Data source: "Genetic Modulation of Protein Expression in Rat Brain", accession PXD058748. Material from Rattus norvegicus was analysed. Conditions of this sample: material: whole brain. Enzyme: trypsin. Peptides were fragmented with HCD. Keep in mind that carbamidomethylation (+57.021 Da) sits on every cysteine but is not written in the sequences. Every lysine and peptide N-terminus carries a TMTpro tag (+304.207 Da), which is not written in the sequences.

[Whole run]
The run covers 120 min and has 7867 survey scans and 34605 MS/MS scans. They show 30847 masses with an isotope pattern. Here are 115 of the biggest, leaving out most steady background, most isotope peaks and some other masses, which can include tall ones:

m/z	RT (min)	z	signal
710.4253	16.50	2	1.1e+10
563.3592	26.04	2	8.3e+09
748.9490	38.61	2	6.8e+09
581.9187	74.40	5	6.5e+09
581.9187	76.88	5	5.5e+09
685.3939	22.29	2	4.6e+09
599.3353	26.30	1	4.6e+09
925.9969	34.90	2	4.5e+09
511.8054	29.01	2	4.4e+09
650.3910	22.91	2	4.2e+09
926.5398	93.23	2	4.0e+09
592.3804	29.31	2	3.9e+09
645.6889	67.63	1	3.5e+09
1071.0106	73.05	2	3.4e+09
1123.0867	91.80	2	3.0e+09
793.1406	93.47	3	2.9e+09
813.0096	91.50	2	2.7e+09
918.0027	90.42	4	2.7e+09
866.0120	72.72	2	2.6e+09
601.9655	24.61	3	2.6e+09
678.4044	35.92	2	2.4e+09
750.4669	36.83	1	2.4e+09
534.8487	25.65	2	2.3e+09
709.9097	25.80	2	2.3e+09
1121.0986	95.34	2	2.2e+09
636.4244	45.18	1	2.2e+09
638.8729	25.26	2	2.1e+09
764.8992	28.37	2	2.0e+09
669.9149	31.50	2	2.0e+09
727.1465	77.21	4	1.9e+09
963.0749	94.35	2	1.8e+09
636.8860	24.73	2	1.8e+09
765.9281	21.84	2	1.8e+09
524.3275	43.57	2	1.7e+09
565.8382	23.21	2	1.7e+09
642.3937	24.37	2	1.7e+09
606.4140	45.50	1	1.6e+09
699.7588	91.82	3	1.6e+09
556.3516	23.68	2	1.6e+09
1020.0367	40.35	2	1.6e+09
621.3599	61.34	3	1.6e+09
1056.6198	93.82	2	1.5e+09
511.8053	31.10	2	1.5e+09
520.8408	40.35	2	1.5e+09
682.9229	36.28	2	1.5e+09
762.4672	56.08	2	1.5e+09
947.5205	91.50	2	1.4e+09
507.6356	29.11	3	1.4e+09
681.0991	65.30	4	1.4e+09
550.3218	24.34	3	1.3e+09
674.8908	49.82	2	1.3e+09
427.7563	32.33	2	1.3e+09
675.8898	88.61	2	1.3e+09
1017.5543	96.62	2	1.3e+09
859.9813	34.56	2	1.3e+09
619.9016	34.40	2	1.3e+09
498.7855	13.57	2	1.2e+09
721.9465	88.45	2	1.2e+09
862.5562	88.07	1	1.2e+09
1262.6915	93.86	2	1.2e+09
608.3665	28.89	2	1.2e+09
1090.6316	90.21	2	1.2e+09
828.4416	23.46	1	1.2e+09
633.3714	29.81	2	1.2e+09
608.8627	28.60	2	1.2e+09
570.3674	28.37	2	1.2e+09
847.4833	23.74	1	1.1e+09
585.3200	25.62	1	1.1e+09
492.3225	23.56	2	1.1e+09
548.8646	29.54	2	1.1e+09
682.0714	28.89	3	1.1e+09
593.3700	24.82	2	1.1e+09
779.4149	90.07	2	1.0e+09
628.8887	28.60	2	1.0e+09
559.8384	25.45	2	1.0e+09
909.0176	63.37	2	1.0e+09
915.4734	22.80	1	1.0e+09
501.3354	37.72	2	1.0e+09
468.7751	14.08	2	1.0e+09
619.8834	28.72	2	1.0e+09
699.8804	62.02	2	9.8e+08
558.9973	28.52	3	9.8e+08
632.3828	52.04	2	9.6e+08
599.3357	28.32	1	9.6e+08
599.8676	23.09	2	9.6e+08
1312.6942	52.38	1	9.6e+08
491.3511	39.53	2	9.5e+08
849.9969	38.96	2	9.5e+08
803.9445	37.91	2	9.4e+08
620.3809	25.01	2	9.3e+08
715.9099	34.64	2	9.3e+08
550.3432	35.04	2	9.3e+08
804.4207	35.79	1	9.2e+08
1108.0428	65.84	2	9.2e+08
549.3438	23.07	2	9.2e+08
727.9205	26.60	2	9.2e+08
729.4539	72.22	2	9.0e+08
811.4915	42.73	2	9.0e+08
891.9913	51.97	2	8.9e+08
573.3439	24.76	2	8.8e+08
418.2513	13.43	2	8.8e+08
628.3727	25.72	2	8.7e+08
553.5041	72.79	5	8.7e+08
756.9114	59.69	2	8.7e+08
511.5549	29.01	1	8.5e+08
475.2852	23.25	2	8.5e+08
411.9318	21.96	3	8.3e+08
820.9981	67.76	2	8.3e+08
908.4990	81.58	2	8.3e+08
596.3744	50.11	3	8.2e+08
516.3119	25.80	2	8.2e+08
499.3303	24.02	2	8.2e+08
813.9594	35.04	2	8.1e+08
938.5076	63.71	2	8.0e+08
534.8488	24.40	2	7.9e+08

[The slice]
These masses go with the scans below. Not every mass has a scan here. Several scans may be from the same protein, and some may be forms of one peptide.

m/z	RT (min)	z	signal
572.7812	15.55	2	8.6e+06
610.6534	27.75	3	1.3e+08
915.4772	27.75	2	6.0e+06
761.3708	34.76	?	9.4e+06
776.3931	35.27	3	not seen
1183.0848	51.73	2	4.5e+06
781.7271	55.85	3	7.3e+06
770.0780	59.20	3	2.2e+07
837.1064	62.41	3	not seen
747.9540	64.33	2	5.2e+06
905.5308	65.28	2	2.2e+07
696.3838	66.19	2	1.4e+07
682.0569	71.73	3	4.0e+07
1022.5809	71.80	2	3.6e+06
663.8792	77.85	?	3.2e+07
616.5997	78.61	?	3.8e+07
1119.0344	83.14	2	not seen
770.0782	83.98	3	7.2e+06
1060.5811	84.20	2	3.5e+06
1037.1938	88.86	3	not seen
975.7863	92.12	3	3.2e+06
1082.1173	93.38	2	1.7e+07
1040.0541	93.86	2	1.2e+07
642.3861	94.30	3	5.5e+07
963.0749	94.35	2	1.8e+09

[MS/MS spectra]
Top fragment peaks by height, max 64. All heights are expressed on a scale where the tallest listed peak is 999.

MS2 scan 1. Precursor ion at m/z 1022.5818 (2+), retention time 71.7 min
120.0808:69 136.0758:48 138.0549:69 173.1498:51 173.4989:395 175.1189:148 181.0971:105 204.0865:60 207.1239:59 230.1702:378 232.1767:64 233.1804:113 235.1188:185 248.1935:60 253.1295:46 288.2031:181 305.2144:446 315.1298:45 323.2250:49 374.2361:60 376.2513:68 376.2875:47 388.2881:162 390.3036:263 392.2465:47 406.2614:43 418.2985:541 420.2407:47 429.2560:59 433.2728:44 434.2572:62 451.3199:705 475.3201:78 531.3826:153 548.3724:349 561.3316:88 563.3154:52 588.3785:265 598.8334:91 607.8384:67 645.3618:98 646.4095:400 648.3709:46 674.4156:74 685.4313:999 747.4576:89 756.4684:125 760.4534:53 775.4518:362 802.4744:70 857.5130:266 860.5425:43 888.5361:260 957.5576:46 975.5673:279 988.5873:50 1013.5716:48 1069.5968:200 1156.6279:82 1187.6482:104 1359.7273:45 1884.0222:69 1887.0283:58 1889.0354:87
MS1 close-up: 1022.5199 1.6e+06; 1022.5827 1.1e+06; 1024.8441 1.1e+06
Possible identities:
* LLDELSPDTAPHK	very high, 99%
From: Ferrochelatase (Fech, A0A8I6GEM4)
Peak assignments:
y3 685.4313
y1 451.3199
b1 418.2985
intact tag 305.2144
b3 646.4095
b4 775.4518
b6 975.5673
y5 857.5130
y2 588.3785
a1 390.3036
b5 888.5361
y7 1069.5968
int. PH 235.1188
b2 531.3826
y4 756.4684
b8 1187.6482
a4 747.4576
y8 1156.6279
int. PH-CO 207.1239
p-H2O++ 1013.5716
b6-H2O 957.5576
b10 1359.7273
a5 860.5425

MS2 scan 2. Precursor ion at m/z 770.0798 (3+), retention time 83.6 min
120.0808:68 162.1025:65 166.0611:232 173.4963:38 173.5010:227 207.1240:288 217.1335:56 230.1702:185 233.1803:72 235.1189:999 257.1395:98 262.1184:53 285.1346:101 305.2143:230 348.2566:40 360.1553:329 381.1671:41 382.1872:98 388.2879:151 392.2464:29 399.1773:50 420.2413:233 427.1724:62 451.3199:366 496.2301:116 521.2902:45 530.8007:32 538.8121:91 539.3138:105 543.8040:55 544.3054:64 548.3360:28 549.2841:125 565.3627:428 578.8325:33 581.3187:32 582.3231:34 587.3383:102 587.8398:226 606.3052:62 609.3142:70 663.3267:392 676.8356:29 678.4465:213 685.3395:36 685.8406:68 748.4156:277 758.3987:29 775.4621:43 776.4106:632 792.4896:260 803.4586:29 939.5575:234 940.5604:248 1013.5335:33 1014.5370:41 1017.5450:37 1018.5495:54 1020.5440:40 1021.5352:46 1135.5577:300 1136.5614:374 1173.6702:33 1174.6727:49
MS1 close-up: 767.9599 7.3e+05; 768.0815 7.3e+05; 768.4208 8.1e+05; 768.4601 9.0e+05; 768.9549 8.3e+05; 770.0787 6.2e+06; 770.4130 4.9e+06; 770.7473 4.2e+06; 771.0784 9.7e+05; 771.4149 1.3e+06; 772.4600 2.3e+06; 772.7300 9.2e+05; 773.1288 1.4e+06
Possible identities:
* DEGGLPFDPHFNINK	very high, 99%
From: Cytochrome P450 2J3 (Cyp2j3, P51590)
Peak assignments:
int. PH 235.1189
b5 776.4106
y2 565.3627
b4 663.3267
b8 isotope 1136.5614
y1 451.3199
int. PFD 360.1553
b8 1135.5577
int. PH-CO 207.1240
a5 748.4156
y4 792.4896
y5 isotope 940.5604
y5 939.5575
b1 420.2413
intact tag 305.2143
y3 678.4465
b2 549.2841
int. PHFN 496.2301
y6++ isotope 539.3138
y7++ 587.3383
int. HF 285.1346
int. PHF 382.1872
int. HF-CO 257.1395
y6++ 538.8121
int. PHFNI 609.3142
imm(F) 120.0808
b3 606.3052
int. FN 262.1184
int. HFN 399.1773
a2 521.2902
y4-NH3 775.4621
b10++ 685.3395
y7 1173.6702
b5-H2O 758.3987
a1 392.2464
y2-NH3 548.3360

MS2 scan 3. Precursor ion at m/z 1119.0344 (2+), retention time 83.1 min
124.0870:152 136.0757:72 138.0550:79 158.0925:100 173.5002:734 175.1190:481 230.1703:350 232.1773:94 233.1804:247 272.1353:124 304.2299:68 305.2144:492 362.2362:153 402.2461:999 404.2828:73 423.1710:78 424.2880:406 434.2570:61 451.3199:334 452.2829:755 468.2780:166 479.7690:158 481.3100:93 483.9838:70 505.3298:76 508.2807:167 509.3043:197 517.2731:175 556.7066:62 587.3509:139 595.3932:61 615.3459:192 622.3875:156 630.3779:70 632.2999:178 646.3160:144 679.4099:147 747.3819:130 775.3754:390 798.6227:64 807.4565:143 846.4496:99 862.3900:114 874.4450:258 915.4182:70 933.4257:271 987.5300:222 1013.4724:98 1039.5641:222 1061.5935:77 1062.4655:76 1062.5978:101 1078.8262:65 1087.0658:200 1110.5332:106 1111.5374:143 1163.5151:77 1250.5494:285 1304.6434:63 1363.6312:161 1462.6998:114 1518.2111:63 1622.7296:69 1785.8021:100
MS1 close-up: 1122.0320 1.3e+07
Possible identities:
* FYCVLSTEASEEDLNR	very high, 99%
From: E3 ubiquitin-protein ligase UBR4 (Ubr4, Q2TL32)
Peak assignments:
y3 402.2461
b1 452.2829
intact tag 305.2144
y1 175.1190
a1 424.2880
b3 775.3754
y11 1250.5494
y8 933.4257
b4 874.4450
b5 987.5300
b2 615.3459
y4 517.2731
y12 1363.6312
y5 646.3160
a2 587.3509
a3 747.3819
y2-NH3 272.1353
y7 862.3900
p-NH3++ 1110.5332
y1-NH3 158.0925
y15 1785.8021
a4 846.4496
int. YCV 423.1710
y10 1163.5151
y9 1062.4655
imm(Y) 136.0757
y8-H2O 915.4182
y14 1622.7296
b8 1304.6434

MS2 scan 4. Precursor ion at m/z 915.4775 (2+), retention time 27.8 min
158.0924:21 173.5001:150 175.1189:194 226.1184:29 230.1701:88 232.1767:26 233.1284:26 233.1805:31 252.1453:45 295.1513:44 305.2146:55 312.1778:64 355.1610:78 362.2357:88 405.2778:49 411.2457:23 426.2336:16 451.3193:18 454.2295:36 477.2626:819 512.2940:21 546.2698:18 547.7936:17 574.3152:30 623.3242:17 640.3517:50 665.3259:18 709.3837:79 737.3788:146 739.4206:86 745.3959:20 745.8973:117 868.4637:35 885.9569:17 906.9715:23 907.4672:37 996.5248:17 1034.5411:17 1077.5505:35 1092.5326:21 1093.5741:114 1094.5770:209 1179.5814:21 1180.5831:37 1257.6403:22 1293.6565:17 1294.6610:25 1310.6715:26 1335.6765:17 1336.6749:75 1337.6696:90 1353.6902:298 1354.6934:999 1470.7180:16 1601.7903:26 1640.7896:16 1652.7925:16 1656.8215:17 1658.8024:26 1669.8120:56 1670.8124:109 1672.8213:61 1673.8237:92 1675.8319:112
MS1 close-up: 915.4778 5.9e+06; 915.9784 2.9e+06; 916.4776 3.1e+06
Possible identities:
* GDPYPQEVGATVHR	very high, 99%
From: Ferrochelatase (Fech, A0A8I6GEM4)
Peak assignments:
b2 477.2626
y12 1353.6902
y1 175.1189
b4 737.3788
y10 1093.5741
y12-NH3 isotope 1337.6696
b1 362.2357
y7 739.4206
a4 709.3837
int. PQE 355.1610
y12-NH3 1336.6749
y2 312.1778
intact tag 305.2146
y6 640.3517
y2-NH3 295.1513
p-NH3++ isotope 907.4672
int. PQEV 454.2295
y8 868.4637
b3 574.3152
int. PQ 226.1184
y3 411.2457
p-NH3++ 906.9715
y1-NH3 158.0924
y4 512.2940
y12-H2O 1335.6765
y9 996.5248
y6-NH3 623.3242

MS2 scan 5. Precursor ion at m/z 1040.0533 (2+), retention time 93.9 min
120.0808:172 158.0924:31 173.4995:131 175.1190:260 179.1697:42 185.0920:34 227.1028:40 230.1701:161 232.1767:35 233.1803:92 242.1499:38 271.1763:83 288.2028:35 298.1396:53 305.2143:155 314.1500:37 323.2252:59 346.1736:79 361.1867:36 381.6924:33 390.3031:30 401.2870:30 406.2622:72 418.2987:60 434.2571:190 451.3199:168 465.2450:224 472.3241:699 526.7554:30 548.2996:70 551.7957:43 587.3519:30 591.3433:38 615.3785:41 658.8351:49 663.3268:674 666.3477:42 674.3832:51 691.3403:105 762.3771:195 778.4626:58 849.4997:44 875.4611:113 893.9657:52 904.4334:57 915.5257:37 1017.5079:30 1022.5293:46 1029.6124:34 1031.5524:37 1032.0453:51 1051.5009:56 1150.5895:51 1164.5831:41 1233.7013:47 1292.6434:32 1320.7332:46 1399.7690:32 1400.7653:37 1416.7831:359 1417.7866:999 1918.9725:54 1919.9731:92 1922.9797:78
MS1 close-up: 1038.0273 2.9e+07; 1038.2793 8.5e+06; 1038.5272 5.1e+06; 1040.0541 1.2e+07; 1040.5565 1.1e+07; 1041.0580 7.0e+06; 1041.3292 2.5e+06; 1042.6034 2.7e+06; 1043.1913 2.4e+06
Possible identities:
* ENDPSGFLQISDALIR	very high, 99%
From: E3 ubiquitin-protein ligase TRIM9 (Trim9, Q91ZY8)
Peak assignments:
y4 472.3241
b3 663.3268
y13 1416.7831
y1 175.1190
b1 434.2571
imm(F) 120.0808
intact tag 305.2143
y2-NH3 271.1763
a1 406.2622
b2 548.2996
b6 904.4334
b7 1051.5009
y6 674.3832
b8 1164.5831
int. LQ 242.1499
y8 915.5257
y13-NH3 isotope 1400.7653
y2 288.2028
int. PS 185.0920
y13-NH3 1399.7690
b9 1292.6434
y1-NH3 158.0924
y5 587.3519
y3 401.2870

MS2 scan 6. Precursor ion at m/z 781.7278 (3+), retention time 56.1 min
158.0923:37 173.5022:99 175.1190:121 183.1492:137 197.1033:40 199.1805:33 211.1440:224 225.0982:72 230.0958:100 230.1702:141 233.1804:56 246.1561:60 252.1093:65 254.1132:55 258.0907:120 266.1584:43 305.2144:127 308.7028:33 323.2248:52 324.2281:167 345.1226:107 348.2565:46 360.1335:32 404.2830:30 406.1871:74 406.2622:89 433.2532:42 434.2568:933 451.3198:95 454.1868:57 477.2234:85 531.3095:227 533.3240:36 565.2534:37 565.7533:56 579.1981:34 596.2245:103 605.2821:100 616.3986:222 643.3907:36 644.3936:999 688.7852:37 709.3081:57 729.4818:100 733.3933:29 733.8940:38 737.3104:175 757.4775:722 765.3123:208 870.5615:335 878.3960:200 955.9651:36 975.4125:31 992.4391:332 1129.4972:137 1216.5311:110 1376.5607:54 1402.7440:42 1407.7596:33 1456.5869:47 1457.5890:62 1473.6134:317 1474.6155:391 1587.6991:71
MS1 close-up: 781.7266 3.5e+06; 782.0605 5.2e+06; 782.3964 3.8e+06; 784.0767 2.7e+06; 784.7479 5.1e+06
Possible identities:
* EPIILPCSHNLCQACAR	very high, 99%
From: E3 ubiquitin-protein ligase TRIM9 (Trim9, Q91ZY8)
Peak assignments:
b3 644.3936
b1 434.2568
b4 757.4775
y12 isotope 1474.6155
b5 870.5615
y8 992.4391
y12 1473.6134
b2 531.3095
int. PI 211.1440
a3 616.3986
y6 765.3123
y7 878.3960
y12++ 737.3104
int. PII 324.2281
int. PI-CO 183.1492
y9 1129.4972
intact tag 305.2144
y1 175.1190
int. PC 258.0907
y10 1216.5311
int. PCS 345.1226
int. PCSHN 596.2245
int. PC-CO 230.0958
a4 729.4818
y5 605.2821
a1 406.2622
y4 477.2234
y3 406.1871
int. SH 225.0982
int. HN 252.1093
y12-NH3 isotope 1457.5890
y2 246.1561
int. PCSHNL 709.3081
y11 1376.5607
y12-NH3 1456.5869
int. SH-CO 197.1033
b10++ isotope 733.8940
y1-NH3 158.0923
y11++ 688.7852
y9++ 565.2534
int. CQA 360.1335
y8-NH3 975.4125
b10++ 733.3933

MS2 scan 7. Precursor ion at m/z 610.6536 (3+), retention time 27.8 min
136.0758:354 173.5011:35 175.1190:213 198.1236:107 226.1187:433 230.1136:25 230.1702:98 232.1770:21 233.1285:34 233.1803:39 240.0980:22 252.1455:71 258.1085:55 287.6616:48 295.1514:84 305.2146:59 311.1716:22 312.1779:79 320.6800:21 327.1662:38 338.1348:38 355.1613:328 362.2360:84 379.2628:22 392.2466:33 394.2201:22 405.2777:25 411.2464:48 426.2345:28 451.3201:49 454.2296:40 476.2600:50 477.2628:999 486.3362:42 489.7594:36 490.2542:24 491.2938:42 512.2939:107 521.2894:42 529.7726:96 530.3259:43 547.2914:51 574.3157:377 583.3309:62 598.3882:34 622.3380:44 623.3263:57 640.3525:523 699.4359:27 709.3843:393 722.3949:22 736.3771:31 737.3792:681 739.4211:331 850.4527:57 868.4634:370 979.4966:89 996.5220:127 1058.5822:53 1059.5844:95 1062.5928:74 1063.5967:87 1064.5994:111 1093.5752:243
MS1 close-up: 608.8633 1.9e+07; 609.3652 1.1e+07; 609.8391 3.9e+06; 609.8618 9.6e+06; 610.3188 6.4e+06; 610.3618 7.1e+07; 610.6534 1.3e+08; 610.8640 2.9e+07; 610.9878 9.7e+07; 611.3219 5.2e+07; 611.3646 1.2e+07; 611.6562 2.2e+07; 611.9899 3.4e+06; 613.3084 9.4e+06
The same neutral mass as scan 4, at another charge and at about the same time. Shared peaks include scan 4's y2, y3, y4, y6, y7, y8, y9 and y10.
Possible identities:
* GDPYPQEVGATVHR	very high, 99%
From: Ferrochelatase (Fech, A0A8I6GEM4)
Peak assignments:
b2 477.2628
b4 737.3792
y6 640.3525
int. PQ 226.1187
a4 709.3843
b3 574.3157
y8 868.4634
imm(Y) 136.0758
y7 739.4211
int. PQE 355.1613
y10 1093.5752
y1 175.1190
y9 996.5220
int. PQ-CO 198.1236
y4 512.2939
y9-NH3 979.4966
y2-NH3 295.1514
b1 362.2360
y2 312.1779
y5 583.3309
intact tag 305.2146
y8-H2O 850.4527
y6-NH3 623.3263
int. QE 258.1085
y10++ 547.2914
y3 411.2464
y6-H2O 622.3380
int. PQEV 454.2296
y9-H2O++ 489.7594
int. GAT 230.1136
y9-NH3++ 490.2542
y3-NH3 394.2201
y7-NH3 722.3949
int. QE-H2O 240.0980
y6++ 320.6800

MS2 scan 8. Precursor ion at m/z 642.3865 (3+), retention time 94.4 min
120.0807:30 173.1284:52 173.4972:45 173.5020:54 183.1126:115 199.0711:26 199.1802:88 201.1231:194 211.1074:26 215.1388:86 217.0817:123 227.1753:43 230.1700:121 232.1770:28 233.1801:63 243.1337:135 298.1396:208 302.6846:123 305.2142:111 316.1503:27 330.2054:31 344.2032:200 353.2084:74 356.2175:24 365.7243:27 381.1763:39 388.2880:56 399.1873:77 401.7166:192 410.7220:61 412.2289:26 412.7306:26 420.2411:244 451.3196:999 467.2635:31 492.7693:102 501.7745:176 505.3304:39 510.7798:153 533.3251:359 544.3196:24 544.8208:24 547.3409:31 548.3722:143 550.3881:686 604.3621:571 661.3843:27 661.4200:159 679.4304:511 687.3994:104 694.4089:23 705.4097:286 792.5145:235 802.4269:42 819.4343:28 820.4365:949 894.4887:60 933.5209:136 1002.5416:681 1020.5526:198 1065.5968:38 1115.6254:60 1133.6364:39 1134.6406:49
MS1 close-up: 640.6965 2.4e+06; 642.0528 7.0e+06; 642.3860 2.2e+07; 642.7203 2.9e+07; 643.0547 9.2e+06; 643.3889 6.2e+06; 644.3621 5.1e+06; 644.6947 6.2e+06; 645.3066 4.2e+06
Possible identities:
* DLATDLSLIEVK	very high, 99%
From: Microtubule-associated protein 2 (Map2, P15146)
Peak assignments:
y1 451.3196
b5 820.4365
y2 550.3881
b7-H2O 1002.5416
b3 604.3621
y3 679.4304
b2 533.3251
b4 705.4097
b1 420.2411
y4 792.5145
int. DLS-H2O 298.1396
b7 1020.5526
int. LS 201.1231
y3-H2O 661.4200
b6 933.5209
int. IE 243.1337
int. TD 217.0817
int. LS-H2O 183.1126
intact tag 305.2142
b4-H2O 687.3994
int. LI-CO 199.1802
int. IE-CO 215.1388
b8-H2O 1115.6254
int. LS-CO 173.1284
b8 isotope 1134.6406
int. LI 227.1753
b5-H2O 802.4269
b8 1133.6364
a2 505.3304
int. DLS 316.1503
int. TD-H2O 199.0711
int. LIE 356.2175

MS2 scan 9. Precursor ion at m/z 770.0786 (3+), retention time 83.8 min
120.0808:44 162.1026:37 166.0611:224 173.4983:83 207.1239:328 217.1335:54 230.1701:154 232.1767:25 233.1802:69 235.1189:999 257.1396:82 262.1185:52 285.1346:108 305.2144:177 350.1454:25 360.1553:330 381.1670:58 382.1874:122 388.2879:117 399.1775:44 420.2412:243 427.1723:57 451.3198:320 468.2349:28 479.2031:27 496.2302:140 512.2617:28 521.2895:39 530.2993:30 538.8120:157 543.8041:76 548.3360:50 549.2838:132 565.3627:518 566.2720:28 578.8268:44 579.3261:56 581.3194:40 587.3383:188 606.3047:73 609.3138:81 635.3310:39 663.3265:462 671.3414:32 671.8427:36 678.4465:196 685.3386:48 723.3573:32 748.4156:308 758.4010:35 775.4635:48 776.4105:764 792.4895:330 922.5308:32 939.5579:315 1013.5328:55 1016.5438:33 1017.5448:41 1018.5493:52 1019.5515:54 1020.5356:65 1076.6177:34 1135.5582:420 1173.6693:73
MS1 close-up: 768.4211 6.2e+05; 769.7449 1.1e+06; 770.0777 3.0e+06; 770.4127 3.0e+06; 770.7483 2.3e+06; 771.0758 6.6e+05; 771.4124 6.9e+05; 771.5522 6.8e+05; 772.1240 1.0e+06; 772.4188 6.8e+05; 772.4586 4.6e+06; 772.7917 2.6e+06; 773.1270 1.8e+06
The same precursor as scan 2 and at about the same time. Shared peaks include that scan's y1, y2, y3, y4, y5, y6++, y7 and y7++.
Possible identities:
* DEGGLPFDPHFNINK	very high, 99%
From: Cytochrome P450 2J3 (Cyp2j3, P51590)
Peak assignments:
int. PH 235.1189
b5 776.4105
y2 565.3627
b4 663.3265
b8 1135.5582
int. PFD 360.1553
y4 792.4895
int. PH-CO 207.1239
y1 451.3198
y5 939.5579
a5 748.4156
b1 420.2412
y3 678.4465
y7++ 587.3383
intact tag 305.2144
y6++ 538.8120
int. PHFN 496.2302
b2 549.2838
int. PHF 382.1874
int. HF 285.1346
int. HF-CO 257.1396
int. PHFNI 609.3138
y7 1173.6693
b3 606.3047
b7 1020.5356
y7-NH3++ isotope 579.3261
int. FN 262.1185
y2-NH3 548.3360
y4-NH3 775.4635
b10++ 685.3386
int. HFN 399.1775
imm(F) 120.0808
y7-NH3++ 578.8268
a4 635.3310
a2 521.2895
b5-H2O 758.4010
y6 1076.6177
int. PHFNIN 723.3573
y5-NH3 922.5308
y6-NH3++ 530.2993
int. HFNI 512.2617
int. DPH 350.1454

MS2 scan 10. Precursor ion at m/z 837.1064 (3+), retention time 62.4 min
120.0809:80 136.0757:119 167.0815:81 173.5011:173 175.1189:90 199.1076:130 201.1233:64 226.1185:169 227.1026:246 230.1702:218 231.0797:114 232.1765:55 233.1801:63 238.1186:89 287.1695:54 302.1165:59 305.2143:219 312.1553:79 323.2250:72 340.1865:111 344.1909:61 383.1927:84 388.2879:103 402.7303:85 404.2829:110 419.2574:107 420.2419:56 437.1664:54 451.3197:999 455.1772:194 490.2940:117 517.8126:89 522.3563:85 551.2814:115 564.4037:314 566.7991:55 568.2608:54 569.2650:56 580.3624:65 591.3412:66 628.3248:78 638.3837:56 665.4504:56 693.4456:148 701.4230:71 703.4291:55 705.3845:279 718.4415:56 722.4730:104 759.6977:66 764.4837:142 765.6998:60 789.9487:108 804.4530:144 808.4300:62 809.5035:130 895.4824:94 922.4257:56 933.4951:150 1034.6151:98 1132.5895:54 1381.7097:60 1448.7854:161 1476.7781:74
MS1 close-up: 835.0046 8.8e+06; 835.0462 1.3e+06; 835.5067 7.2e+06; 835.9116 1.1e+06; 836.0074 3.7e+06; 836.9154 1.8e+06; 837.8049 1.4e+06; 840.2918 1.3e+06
Possible identities:
* NATNVEQAFM(+15.99)TM(+15.99)AAEIK	high, 90%
From: Ras-related protein Rab-1B (Rab1b, P10536)
Peak assignments:
y1 451.3197
y2 564.4037
b4 705.3845
intact tag 305.2143
b6 933.4951
y3 693.4456
b5 804.4530
y4 764.4837
b2 490.2940
b1 419.2574
imm(F) 120.0809
b3 591.3412
b8 1132.5895

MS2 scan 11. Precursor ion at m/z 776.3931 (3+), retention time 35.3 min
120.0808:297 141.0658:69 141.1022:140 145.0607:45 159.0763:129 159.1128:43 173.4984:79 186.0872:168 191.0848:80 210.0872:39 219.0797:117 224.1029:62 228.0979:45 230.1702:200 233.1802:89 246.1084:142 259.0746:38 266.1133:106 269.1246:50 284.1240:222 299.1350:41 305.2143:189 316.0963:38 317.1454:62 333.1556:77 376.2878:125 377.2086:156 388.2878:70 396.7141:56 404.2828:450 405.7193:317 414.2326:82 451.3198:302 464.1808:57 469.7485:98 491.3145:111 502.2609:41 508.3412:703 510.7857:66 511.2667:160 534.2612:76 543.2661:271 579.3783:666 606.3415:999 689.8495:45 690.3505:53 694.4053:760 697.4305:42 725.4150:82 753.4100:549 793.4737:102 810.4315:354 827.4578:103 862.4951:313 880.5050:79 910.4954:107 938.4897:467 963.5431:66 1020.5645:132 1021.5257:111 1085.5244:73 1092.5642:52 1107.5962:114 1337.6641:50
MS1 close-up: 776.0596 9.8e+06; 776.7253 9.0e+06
Possible identities:
* VSDFGQM(+15.99)ASGM(+15.99)SVDAGK	high, 90%
From: Microtubule-associated protein 2 (Map2, P15146)
Peak assignments:
b3 606.3415
y4 694.4053
y2 508.3412
y3 579.3783
b4 753.4100
b6 938.4897
b1 404.2828
b5 810.4315
y6-H2O 862.4951
y1 451.3198
imm(F) 120.0808
intact tag 305.2143
int. GQ 186.0872
y8-CH4SO 1020.5645
int. AS 159.0763
a1 376.2878
int. M(+15.99)A 219.0797
y9-CH4SO 1107.5962
b2 491.3145
b7-CH4SO 1021.5257
a6 910.4954
y5 793.4737
a4 725.4150
int. M(+15.99)A-CO 191.0848
y6 880.5050
int. FGQ 333.1556
b7 1085.5244
int. AS-H2O 141.0658
y7-CH4SO 963.5431
b8-CH4SO 1092.5642
int. SG 145.0607

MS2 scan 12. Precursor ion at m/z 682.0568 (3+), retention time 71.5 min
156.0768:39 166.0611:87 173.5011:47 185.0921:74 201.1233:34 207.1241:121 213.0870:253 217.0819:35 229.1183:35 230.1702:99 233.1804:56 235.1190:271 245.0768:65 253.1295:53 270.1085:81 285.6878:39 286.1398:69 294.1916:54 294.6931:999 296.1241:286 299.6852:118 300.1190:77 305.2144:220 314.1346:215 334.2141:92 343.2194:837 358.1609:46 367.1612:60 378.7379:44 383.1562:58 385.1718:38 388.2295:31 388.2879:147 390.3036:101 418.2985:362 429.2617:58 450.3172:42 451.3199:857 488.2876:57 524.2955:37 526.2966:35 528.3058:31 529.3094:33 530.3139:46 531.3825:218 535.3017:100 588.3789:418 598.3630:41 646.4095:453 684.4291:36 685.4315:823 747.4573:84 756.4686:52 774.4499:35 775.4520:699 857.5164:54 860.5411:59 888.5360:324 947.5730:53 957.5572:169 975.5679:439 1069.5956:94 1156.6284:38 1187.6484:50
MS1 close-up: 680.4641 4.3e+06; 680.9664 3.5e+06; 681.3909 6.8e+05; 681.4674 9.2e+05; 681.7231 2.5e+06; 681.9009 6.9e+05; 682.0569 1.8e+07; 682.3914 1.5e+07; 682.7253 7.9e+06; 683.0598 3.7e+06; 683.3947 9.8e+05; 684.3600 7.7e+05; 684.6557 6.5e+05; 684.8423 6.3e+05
The same neutral mass as scan 1, in a different charge state and at about the same time. Shared peaks include scan 1's b8, y1, y2, y3, y4, y5, y7 and y8.
Possible identities:
* LLDELSPDTAPHK	very high, 99%
From: Ferrochelatase (Fech, A0A8I6GEM4)
Peak assignments:
y2++ 294.6931
y1 451.3199
y3++ 343.2194
y3 685.4315
b4 775.4520
b3 646.4095
b6 975.5679
y2 588.3789
b1 418.2985
b5 888.5360
int. PDT-H2O 296.1241
int. PH 235.1190
int. PD 213.0870
intact tag 305.2144
b2 531.3825
int. PDT 314.1346
b6-H2O 957.5572
int. PH-CO 207.1241
a1 390.3036
y7++ 535.3017
y7 1069.5956
a4 747.4573
int. SPD 300.1190
int. SP 185.0921
int. DE 245.0768
a5 860.5411
y5++ 429.2617
y5 857.5164
a6 947.5730
y4 756.4686
b8 1187.6484
int. LDE 358.1609
y4++ 378.7379
y8 1156.6284
int. PDTA 385.1718
y7-H2O++ 526.2966
int. DT 217.0819
int. LD 229.1183
int. LS 201.1233

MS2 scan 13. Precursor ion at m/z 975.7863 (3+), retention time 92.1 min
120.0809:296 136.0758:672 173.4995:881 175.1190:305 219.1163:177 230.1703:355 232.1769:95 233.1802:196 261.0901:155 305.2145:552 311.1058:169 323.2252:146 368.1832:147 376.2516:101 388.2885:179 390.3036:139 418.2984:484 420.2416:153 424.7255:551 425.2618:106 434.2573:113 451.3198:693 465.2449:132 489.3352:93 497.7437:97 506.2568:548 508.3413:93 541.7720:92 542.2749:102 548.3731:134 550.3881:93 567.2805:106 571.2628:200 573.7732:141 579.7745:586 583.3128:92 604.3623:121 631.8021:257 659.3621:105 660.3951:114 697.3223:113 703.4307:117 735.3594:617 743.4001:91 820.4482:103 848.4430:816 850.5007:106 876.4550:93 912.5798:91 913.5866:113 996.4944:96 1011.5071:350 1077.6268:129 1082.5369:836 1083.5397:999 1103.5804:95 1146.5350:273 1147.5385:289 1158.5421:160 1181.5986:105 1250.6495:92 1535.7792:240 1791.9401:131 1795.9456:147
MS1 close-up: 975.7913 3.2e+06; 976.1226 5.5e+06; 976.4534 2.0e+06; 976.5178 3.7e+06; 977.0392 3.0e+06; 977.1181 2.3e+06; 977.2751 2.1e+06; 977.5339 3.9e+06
Possible identities:
* DNSNLYM(+15.99)VMEYVPGGEM(+15.99)FSHLR	high, 90%
From: cAMP-dependent protein kinase catalytic subunit alpha (Prkaca, P27791) (or a close relative)
Peak assignments:
y10-CH4SO isotope 1083.5397
y10-CH4SO 1082.5369
b5 848.4430
imm(Y) 136.0758
b4 735.3594
intact tag 305.2145
b6 1011.5071
y1 175.1190
imm(F) 120.0809
y10 isotope 1147.5385
y10 1146.5350
b7 1158.5421
b1 420.2416
y10++ 573.7732
y3 425.2618
y5 659.3621
y11-CH4SO 1181.5986
a5 820.4482
y10-CH4SO++ isotope 542.2749
y10-CH4SO++ 541.7720

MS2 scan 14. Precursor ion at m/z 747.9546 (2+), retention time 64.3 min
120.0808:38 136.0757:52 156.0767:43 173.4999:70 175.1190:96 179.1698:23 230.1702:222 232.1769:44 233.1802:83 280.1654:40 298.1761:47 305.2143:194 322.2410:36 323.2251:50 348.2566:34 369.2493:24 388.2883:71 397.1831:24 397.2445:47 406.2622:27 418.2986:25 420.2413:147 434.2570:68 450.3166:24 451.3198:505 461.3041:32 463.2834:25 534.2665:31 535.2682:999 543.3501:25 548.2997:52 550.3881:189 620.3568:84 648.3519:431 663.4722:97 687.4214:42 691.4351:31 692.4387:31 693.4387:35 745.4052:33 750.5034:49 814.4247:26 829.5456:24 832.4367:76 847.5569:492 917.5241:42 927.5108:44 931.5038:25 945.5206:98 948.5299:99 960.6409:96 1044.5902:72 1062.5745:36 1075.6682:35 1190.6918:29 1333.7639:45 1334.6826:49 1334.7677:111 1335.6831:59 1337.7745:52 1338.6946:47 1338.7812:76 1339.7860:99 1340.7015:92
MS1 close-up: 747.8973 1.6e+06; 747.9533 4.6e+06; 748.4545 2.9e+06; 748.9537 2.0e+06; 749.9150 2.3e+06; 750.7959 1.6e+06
Possible identities:
* DDIPSLVK	very high, 99%
From: Hydroxyacid-oxoacid transhydrogenase, mitochondrial (Adhfe1, Q4QQW3)
Peak assignments:
b2 535.2682
y1 451.3198
y5 847.5569
b3 648.3519
intact tag 305.2143
y2 550.3881
b1 420.2413
b6 945.5206
y3 663.4722
y6 960.6409
a3 620.3568
b5 832.4367
b7 1044.5902
y4 750.5034
int. PSLV 397.2445
int. IPS 298.1761
b6-H2O 927.5108
a6 917.5241
int. IPS-H2O 280.1654
y7 1075.6682
b4 745.4052
b5-H2O 814.4247
y5-H2O 829.5456

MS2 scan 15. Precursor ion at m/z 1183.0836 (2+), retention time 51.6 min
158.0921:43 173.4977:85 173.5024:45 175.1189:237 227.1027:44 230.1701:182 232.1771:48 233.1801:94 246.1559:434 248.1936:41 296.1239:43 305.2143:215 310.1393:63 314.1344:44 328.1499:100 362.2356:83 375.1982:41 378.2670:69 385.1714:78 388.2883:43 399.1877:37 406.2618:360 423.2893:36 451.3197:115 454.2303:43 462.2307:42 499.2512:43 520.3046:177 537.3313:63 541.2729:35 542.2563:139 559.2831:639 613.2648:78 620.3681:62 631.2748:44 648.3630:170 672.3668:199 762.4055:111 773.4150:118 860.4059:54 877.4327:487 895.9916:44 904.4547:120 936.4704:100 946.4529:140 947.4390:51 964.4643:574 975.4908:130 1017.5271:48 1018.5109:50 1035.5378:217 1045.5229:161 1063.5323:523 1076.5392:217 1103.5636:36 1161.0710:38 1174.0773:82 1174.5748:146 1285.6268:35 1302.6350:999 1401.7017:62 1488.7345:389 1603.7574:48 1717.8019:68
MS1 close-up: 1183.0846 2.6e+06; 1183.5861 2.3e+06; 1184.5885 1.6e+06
Possible identities:
* TNQNDSVPETAMTLPSEAR	very high, 99%
From: Leucine rich repeat containing 40 (Lrrc40, A0A8I6GL58)
Peak assignments:
y12 1302.6350
y5 559.2831
b6 964.4643
b7 1063.5323
b5 877.4327
y2 246.1559
y14 1488.7345
b1 406.2618
y1 175.1189
a7 1035.5378
y10 1076.5392
intact tag 305.2143
y6 672.3668
b2 520.3046
b3 648.3630
b7-H2O 1045.5229
p-NH3++ 1174.5748
b6-H2O 946.4529
y5-NH3 542.2563
y9 975.4908
y8 904.4547
y7 773.4150
b4 762.4055
int. PET 328.1499
a6 936.4704
p-H2O++ 1174.0773
int. PSEA 385.1714
a1 378.2670
y16 1717.8019
int. PET-H2O 310.1393
a3 620.3681
y13 1401.7017
b5-NH3 860.4059
b6-NH3 947.4390
y15 1603.7574
int. PETAMT 631.2748
int. PE 227.1027
int. PSE 314.1344
y1-NH3 158.0921
int. PSE-H2O 296.1239
y4 462.2307
y3 375.1982
int. DSVP 399.1877
y5-H2O 541.2729

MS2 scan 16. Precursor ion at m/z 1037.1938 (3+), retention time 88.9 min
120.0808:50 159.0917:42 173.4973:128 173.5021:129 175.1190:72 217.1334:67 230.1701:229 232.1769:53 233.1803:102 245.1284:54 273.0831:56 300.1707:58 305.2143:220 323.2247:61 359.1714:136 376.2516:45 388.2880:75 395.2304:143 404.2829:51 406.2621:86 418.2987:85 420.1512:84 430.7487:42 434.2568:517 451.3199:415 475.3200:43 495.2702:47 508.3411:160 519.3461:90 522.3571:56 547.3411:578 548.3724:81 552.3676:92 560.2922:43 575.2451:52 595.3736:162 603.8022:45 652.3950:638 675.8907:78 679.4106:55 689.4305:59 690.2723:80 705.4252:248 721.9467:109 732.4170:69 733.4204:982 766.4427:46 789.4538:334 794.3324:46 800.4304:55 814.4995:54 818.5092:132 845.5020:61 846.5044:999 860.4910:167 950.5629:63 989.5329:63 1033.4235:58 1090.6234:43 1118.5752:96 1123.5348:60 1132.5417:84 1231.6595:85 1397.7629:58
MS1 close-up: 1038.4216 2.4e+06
Possible identities:
* ELWIPFNSEDSQQLEEAHGSGK	very high, 99%
From: DDHD domain containing 2 (Ddhd2, D3ZJ91)
Peak assignments:
b4 846.5044
b3 733.4204
y4 652.3950
b2 547.3411
b1 434.2568
y1 451.3199
y5 789.4538
a3 705.4252
intact tag 305.2143
y6 860.4910
y3 595.3736
y2 508.3411
y5++ 395.2304
int. PFN 359.1714
a4 818.5092
y8 1118.5752
a2 519.3461
a1 406.2621
y9 1231.6595
y18++ 1132.5417
int. PFNSED 690.2723
int. PF-CO 217.1334
y7 989.5329
y18-H2O++ 1123.5348
int. LW 300.1707
int. PF 245.1284
int. PFNSE 575.2451
imm(F) 120.0808
y7++ 495.2702
b6 1090.6234
y6++ 430.7487
imm(W) 159.0917

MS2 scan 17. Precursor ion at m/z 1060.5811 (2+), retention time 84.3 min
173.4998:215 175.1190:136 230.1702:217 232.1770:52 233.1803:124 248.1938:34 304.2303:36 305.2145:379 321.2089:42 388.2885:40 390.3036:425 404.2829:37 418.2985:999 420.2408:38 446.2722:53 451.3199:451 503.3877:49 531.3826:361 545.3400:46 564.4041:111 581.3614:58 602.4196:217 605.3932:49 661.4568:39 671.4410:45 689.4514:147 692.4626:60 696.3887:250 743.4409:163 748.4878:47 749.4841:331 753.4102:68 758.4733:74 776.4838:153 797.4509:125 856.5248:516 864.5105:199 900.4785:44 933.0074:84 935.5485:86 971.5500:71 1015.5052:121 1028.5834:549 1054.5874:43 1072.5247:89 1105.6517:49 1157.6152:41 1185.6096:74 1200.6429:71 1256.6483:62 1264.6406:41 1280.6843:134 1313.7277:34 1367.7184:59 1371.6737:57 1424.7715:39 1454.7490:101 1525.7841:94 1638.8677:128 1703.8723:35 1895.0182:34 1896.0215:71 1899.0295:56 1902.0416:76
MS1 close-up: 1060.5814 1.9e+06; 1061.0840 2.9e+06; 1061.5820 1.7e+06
Possible identities:
* IIASSPEM(+15.99)DLPTVSALR	very high, 99%
From: Pyrroline-5-carboxylate reductase 2 (Pycr2, Q6AY23)
Peak assignments:
b1 418.2985
p-CH4SO++ 1028.5834
y8 856.5248
a1 390.3036
intact tag 305.2145
b2 531.3826
b3 602.4196
y7 743.4409
b5 776.4838
b4 689.4514
y1 175.1190
y12-CH4SO 1280.6843
y16-CH4SO 1638.8677
y14-CH4SO 1454.7490
y15-CH4SO 1525.7841
b5-H2O 758.4733
b9-CH4SO 1200.6429
y9 971.5500
y13-CH4SO 1367.7184
y4 446.2722
a2 503.3877
a5 748.4878
y5 545.3400
b4-H2O 671.4410
y10-CH4SO 1054.5874
b9 1264.6406
a4 661.4568
b10-CH4SO 1313.7277

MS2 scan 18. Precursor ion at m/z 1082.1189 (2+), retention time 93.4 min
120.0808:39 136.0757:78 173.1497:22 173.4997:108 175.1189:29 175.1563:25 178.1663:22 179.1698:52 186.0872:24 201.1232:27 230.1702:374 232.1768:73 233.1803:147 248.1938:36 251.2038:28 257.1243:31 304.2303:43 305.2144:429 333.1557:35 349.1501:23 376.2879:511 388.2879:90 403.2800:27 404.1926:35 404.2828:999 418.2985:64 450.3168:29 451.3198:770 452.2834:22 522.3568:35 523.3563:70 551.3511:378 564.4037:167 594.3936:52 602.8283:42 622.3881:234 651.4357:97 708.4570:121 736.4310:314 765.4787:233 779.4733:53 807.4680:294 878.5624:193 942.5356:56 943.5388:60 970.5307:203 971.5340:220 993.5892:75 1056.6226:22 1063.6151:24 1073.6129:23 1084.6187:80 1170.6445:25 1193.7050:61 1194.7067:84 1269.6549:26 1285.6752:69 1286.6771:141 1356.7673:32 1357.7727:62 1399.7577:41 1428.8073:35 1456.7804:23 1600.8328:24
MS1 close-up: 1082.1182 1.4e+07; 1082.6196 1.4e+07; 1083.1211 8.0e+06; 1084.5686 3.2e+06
Possible identities:
* VFANAYLSDLGGSIK	very high, 99%
From: Aldehyde dehydrogenase 1A1 (Aldh1a1, P51647)
Peak assignments:
b1 404.2828
y1 451.3198
a1 376.2879
intact tag 305.2144
b2 551.3511
b4 736.4310
b5 807.4680
b3 622.3881
y5 765.4787
b6 isotope 971.5340
b6 970.5307
y6 878.5624
y2 564.4037
y4 708.4570
y3 651.4357
y9 isotope 1194.7067
imm(Y) 136.0757
y7 993.5892
a2 523.3563
b9 1285.6752
y9 1193.7050
a6 isotope 943.5388
a6 942.5356
a5 779.4733
a3 594.3936
imm(F) 120.0808
int. FAN 333.1557
int. FANA 404.1926
y10 1356.7673
int. ANA 257.1243
int. LS 201.1232
b8 1170.6445
int. AN 186.0872
p-NH3++ 1073.6129
int. NAY 349.1501

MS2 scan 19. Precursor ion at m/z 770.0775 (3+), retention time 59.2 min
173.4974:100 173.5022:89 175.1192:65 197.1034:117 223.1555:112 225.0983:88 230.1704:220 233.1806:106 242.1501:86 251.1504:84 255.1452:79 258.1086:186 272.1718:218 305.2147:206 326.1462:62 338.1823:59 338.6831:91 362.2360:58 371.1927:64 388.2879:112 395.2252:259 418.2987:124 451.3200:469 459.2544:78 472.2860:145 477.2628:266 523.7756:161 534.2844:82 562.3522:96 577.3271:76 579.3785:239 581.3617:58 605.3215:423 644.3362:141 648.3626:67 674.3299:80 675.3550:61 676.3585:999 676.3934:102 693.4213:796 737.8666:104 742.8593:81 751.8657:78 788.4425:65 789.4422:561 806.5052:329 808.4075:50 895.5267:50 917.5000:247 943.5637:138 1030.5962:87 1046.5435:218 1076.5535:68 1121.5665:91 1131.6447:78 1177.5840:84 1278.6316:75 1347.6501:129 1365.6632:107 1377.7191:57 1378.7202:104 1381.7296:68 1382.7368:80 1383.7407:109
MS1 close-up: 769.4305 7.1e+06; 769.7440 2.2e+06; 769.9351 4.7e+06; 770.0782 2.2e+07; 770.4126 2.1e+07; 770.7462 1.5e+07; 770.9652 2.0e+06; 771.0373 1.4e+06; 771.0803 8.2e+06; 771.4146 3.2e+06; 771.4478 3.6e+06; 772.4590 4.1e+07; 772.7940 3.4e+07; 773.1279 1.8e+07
Possible identities:
* GDGAALQEMTSHINQK	very high, 99%
From: Pre-rRNA-processing protein TSR2 homolog (Tsr2, A0A8I5ZLR7)
Peak assignments:
b5 676.3585
y3 693.4213
b6 789.4422
y1 451.3200
b4 605.3215
y4 806.5052
b2 477.2628
b7 917.5000
y2 579.3785
b8 1046.5435
intact tag 305.2147
int. QE 258.1086
y5++ 472.2860
y5 943.5637
b11-H2O 1347.6501
int. SH-CO 197.1034
int. HI-CO 223.1555
b11 1365.6632
y3-NH3 676.3934
y2-NH3 562.3522
int. SH 225.0983
y6 1030.5962
int. LQ 242.1501
int. HI 251.1504
b9 1177.5840
b3 534.2844
b12-H2O++ 742.8593
y7 1131.6447
b12++ 751.8657
b2-H2O 459.2544
a4 577.3271
b10 1278.6316
a5 648.3626
int. LQE 371.1927
int. TSH 326.1462
int. SHI 338.1823
b1 362.2360
b13++ 808.4075

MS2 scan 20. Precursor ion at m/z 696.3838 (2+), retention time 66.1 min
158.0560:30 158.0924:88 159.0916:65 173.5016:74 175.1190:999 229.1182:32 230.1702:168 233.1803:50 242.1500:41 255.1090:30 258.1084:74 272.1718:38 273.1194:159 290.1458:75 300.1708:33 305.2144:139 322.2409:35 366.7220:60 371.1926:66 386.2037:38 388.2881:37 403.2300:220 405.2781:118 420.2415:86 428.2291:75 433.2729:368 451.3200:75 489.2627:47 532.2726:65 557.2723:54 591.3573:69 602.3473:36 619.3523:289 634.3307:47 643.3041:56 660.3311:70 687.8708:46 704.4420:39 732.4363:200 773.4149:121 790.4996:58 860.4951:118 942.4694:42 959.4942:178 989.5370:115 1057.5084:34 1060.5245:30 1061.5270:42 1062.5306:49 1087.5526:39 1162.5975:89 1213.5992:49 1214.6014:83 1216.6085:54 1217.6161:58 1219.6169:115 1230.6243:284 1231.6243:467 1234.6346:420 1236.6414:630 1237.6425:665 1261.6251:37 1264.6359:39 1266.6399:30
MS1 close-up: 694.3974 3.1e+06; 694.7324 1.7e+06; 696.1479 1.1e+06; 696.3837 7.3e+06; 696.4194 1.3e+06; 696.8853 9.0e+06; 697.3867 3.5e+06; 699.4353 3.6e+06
Possible identities:
* QWLQEIDR	very high, 99%
From: Ras-related protein Rab-1B (Rab1b, P10536) (or a close relative)
Peak assignments:
y1 175.1190
b1 433.2729
b2 619.3523
y3 403.2300
b3 732.4363
y7 959.4942
y2-NH3 273.1194
intact tag 305.2144
y6 773.4149
b4 860.4951
a1 405.2781
b5 989.5370
y1-NH3 158.0924
int. WLQ 428.2291
y2 290.1458
int. QE 258.1084
y5 660.3311
a2 591.3573
int. LQE 371.1926
y4 532.2726
imm(W) 159.0916
y5-NH3 643.3041
int. WLQE 557.2723
p-NH3++ 687.8708
y7-NH3 942.4694
int. LQ 242.1500
a3 704.4420
y3-NH3 386.2037
int. WL 300.1708
int. ID 229.1182

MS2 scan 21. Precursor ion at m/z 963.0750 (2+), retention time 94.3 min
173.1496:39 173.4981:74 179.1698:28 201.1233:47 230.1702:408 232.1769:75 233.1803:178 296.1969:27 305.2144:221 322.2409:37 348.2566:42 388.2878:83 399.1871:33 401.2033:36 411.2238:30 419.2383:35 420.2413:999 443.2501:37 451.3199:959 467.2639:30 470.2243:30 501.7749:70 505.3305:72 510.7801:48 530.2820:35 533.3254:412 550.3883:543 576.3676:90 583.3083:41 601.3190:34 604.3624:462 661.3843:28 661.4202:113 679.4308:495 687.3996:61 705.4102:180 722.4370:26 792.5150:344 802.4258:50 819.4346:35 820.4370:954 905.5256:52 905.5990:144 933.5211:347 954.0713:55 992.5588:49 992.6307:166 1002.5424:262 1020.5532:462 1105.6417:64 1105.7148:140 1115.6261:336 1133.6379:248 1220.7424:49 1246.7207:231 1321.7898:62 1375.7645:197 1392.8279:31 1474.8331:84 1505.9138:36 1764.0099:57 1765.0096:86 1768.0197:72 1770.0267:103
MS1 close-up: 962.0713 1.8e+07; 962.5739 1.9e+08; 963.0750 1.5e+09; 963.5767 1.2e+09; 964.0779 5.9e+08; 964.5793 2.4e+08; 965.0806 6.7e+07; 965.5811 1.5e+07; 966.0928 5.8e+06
The same neutral mass as scan 8, in a different charge state and at about the same time. Shared peaks include scan 8's b5, b6, b7, b8, y1, y2, y3 and y4.
Possible identities:
* DLATDLSLIEVK	very high, 99%
From: Microtubule-associated protein 2 (Map2, P15146)
Peak assignments:
b1 420.2413
y1 451.3199
b5 820.4370
y2 550.3883
y3 679.4308
b7 1020.5532
b3 604.3624
b2 533.3254
b6 933.5211
y4 792.5150
b8-H2O 1115.6261
b7-H2O 1002.5424
b8 1133.6379
b9 1246.7207
intact tag 305.2144
b10 1375.7645
b4 705.4102
y6 992.6307
y5 905.5990
y7 1105.7148
y3-H2O 661.4202
a3 576.3676
b11 1474.8331
a2 505.3305
a8 1105.6417
y9 1321.7898
b4-H2O 687.3996
p-H2O++ 954.0713
a6 905.5256
b5-H2O 802.4258
a7 992.5588
y8 1220.7424
int. LS 201.1233
int. SLIE 443.2501
y11 1505.9138
int. LATD 401.2033
y10 1392.8279

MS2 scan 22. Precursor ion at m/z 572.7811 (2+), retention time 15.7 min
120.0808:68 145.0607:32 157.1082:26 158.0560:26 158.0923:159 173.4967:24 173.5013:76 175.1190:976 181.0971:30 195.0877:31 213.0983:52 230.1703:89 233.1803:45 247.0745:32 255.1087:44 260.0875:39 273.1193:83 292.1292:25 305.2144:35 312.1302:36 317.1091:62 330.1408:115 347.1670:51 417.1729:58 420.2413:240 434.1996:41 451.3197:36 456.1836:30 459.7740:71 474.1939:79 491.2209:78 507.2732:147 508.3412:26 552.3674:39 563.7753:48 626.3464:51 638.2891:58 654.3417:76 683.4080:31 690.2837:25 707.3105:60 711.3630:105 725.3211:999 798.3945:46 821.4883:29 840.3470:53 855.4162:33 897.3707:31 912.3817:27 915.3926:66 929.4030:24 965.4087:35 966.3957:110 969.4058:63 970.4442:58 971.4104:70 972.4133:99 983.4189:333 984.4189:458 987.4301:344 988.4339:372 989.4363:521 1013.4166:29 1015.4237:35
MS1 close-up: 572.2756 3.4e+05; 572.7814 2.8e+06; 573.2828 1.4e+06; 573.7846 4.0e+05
Possible identities:
* DSFGSGDR	very high, 99%
From: Phospholipid phosphatase-related protein type 4 (Plppr4, Q7TMB7)
Peak assignments:
y7 725.3211
y1 175.1190
b1 420.2413
y1-NH3 158.0923
b2 507.2732
y3-NH3 330.1408
b4 711.3630
y2-NH3 273.1193
y5-NH3 474.1939
y5 491.2209
b3 654.3417
imm(F) 120.0808
int. GSGD 317.1091
y7-H2O 707.3105
y4-NH3 417.1729
y6 638.2891
b7 970.4442
y3 347.1670
a3 626.3464
p-H2O++ 563.7753
b5 798.3945
y4 434.1996
int. SGD 260.0875
intact tag 305.2144
b6 855.4162
int. GS 145.0607
y1-H2O 157.1082
int. SFG 292.1292

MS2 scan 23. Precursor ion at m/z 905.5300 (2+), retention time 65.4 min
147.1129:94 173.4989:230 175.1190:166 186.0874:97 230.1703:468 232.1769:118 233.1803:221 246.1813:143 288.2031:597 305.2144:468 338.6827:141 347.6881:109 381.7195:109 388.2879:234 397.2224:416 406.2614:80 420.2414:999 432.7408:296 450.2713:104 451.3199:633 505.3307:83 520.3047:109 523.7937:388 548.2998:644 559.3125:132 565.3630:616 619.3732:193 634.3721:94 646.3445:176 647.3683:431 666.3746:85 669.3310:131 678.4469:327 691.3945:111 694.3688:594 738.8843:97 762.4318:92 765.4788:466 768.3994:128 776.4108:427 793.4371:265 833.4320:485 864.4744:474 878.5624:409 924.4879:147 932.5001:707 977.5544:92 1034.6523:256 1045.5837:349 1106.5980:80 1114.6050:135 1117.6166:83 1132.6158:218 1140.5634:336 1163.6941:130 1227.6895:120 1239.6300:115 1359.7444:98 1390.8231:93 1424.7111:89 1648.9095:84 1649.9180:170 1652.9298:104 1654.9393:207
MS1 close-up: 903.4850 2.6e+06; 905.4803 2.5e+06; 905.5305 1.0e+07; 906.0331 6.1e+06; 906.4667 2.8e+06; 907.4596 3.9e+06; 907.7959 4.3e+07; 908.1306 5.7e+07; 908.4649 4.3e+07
Possible identities:
* DQVEGVLSINK	very high, 99%
From: DnaJ homolog subfamily B member 14 (Dnajb14, A6HW09)
Peak assignments:
b1 420.2414
b6 932.5001
b2 548.2998
y1 451.3199
y2 565.3630
b5 833.4320
intact tag 305.2144
y4 765.4788
b3 647.3683
b4 776.4108
y5 878.5624
b7 1045.5837
y3 678.4469
y7 1034.6523
b8 1132.6158
a3 619.3732
b8-H2O 1114.6050
y8 1163.6941
b9-H2O 1227.6895
a2 520.3047
b10 1359.7444
y10 1390.8231

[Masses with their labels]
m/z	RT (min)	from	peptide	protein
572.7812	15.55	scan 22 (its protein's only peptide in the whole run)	DSFGSGDR	Plppr4 (rests on one peptide)
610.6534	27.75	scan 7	GDPYPQEVGATVHR	Fech
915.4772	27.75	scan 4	GDPYPQEVGATVHR	Fech
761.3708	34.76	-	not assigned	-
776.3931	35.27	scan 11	VSDFGQM(+15.99)ASGM(+15.99)SVDAGK	Map2
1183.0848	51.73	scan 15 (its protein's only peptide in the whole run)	TNQNDSVPETAMTLPSEAR	Lrrc40 (rests on one peptide)
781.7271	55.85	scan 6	EPIILPCSHNLCQACAR	Trim9
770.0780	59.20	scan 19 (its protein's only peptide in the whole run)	GDGAALQEMTSHINQK	Tsr2 (rests on one peptide)
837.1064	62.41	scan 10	NATNVEQAFM(+15.99)TM(+15.99)AAEIK	Rab1b
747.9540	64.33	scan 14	DDIPSLVK	Adhfe1
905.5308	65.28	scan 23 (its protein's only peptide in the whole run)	DQVEGVLSINK	Dnajb14 (rests on one peptide)
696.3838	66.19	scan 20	QWLQEIDR	Rab1b (or a close relative)
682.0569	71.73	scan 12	LLDELSPDTAPHK	Fech
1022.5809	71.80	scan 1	LLDELSPDTAPHK	Fech
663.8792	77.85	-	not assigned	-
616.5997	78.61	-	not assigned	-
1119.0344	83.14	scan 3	FYCVLSTEASEEDLNR	Ubr4
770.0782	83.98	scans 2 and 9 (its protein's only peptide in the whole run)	DEGGLPFDPHFNINK	Cyp2j3 (rests on one peptide)
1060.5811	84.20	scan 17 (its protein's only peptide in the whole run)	IIASSPEM(+15.99)DLPTVSALR	Pycr2 (rests on one peptide)
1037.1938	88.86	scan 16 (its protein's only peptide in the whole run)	ELWIPFNSEDSQQLEEAHGSGK	Ddhd2 (rests on one peptide)
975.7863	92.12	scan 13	DNSNLYM(+15.99)VMEYVPGGEM(+15.99)FSHLR	Prkaca (or a close relative)
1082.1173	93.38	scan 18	VFANAYLSDLGGSIK	Aldh1a1
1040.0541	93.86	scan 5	ENDPSGFLQISDALIR	Trim9
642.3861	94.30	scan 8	DLATDLSLIEVK	Map2
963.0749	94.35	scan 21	DLATDLSLIEVK	Map2

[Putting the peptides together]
- Scans 1, 4, 7 and 12: 2 peptides of Ferrochelatase (Fech, A0A8I6GEM4). These scans cover residues 176-188 and 303-316 of its 453 residues.
- Scans 5 and 6: 2 peptides of E3 ubiquitin-protein ligase TRIM9 (Trim9, Q91ZY8). These scans cover residues 19-35 and 376-391 of its 710 residues.
- Scans 8, 11 and 21: 2 peptides of Microtubule-associated protein 2 (Map2, P15146). These scans cover residues 910-921 and 1057-1073 of its 1861 residues.
- Scans 10 and 20: 2 peptides of Ras-related protein Rab-1B (Rab1b, P10536). These scans cover residues 101-108 and 154-170 of its 201 residues. 1 of the peptides could also come from a close relative.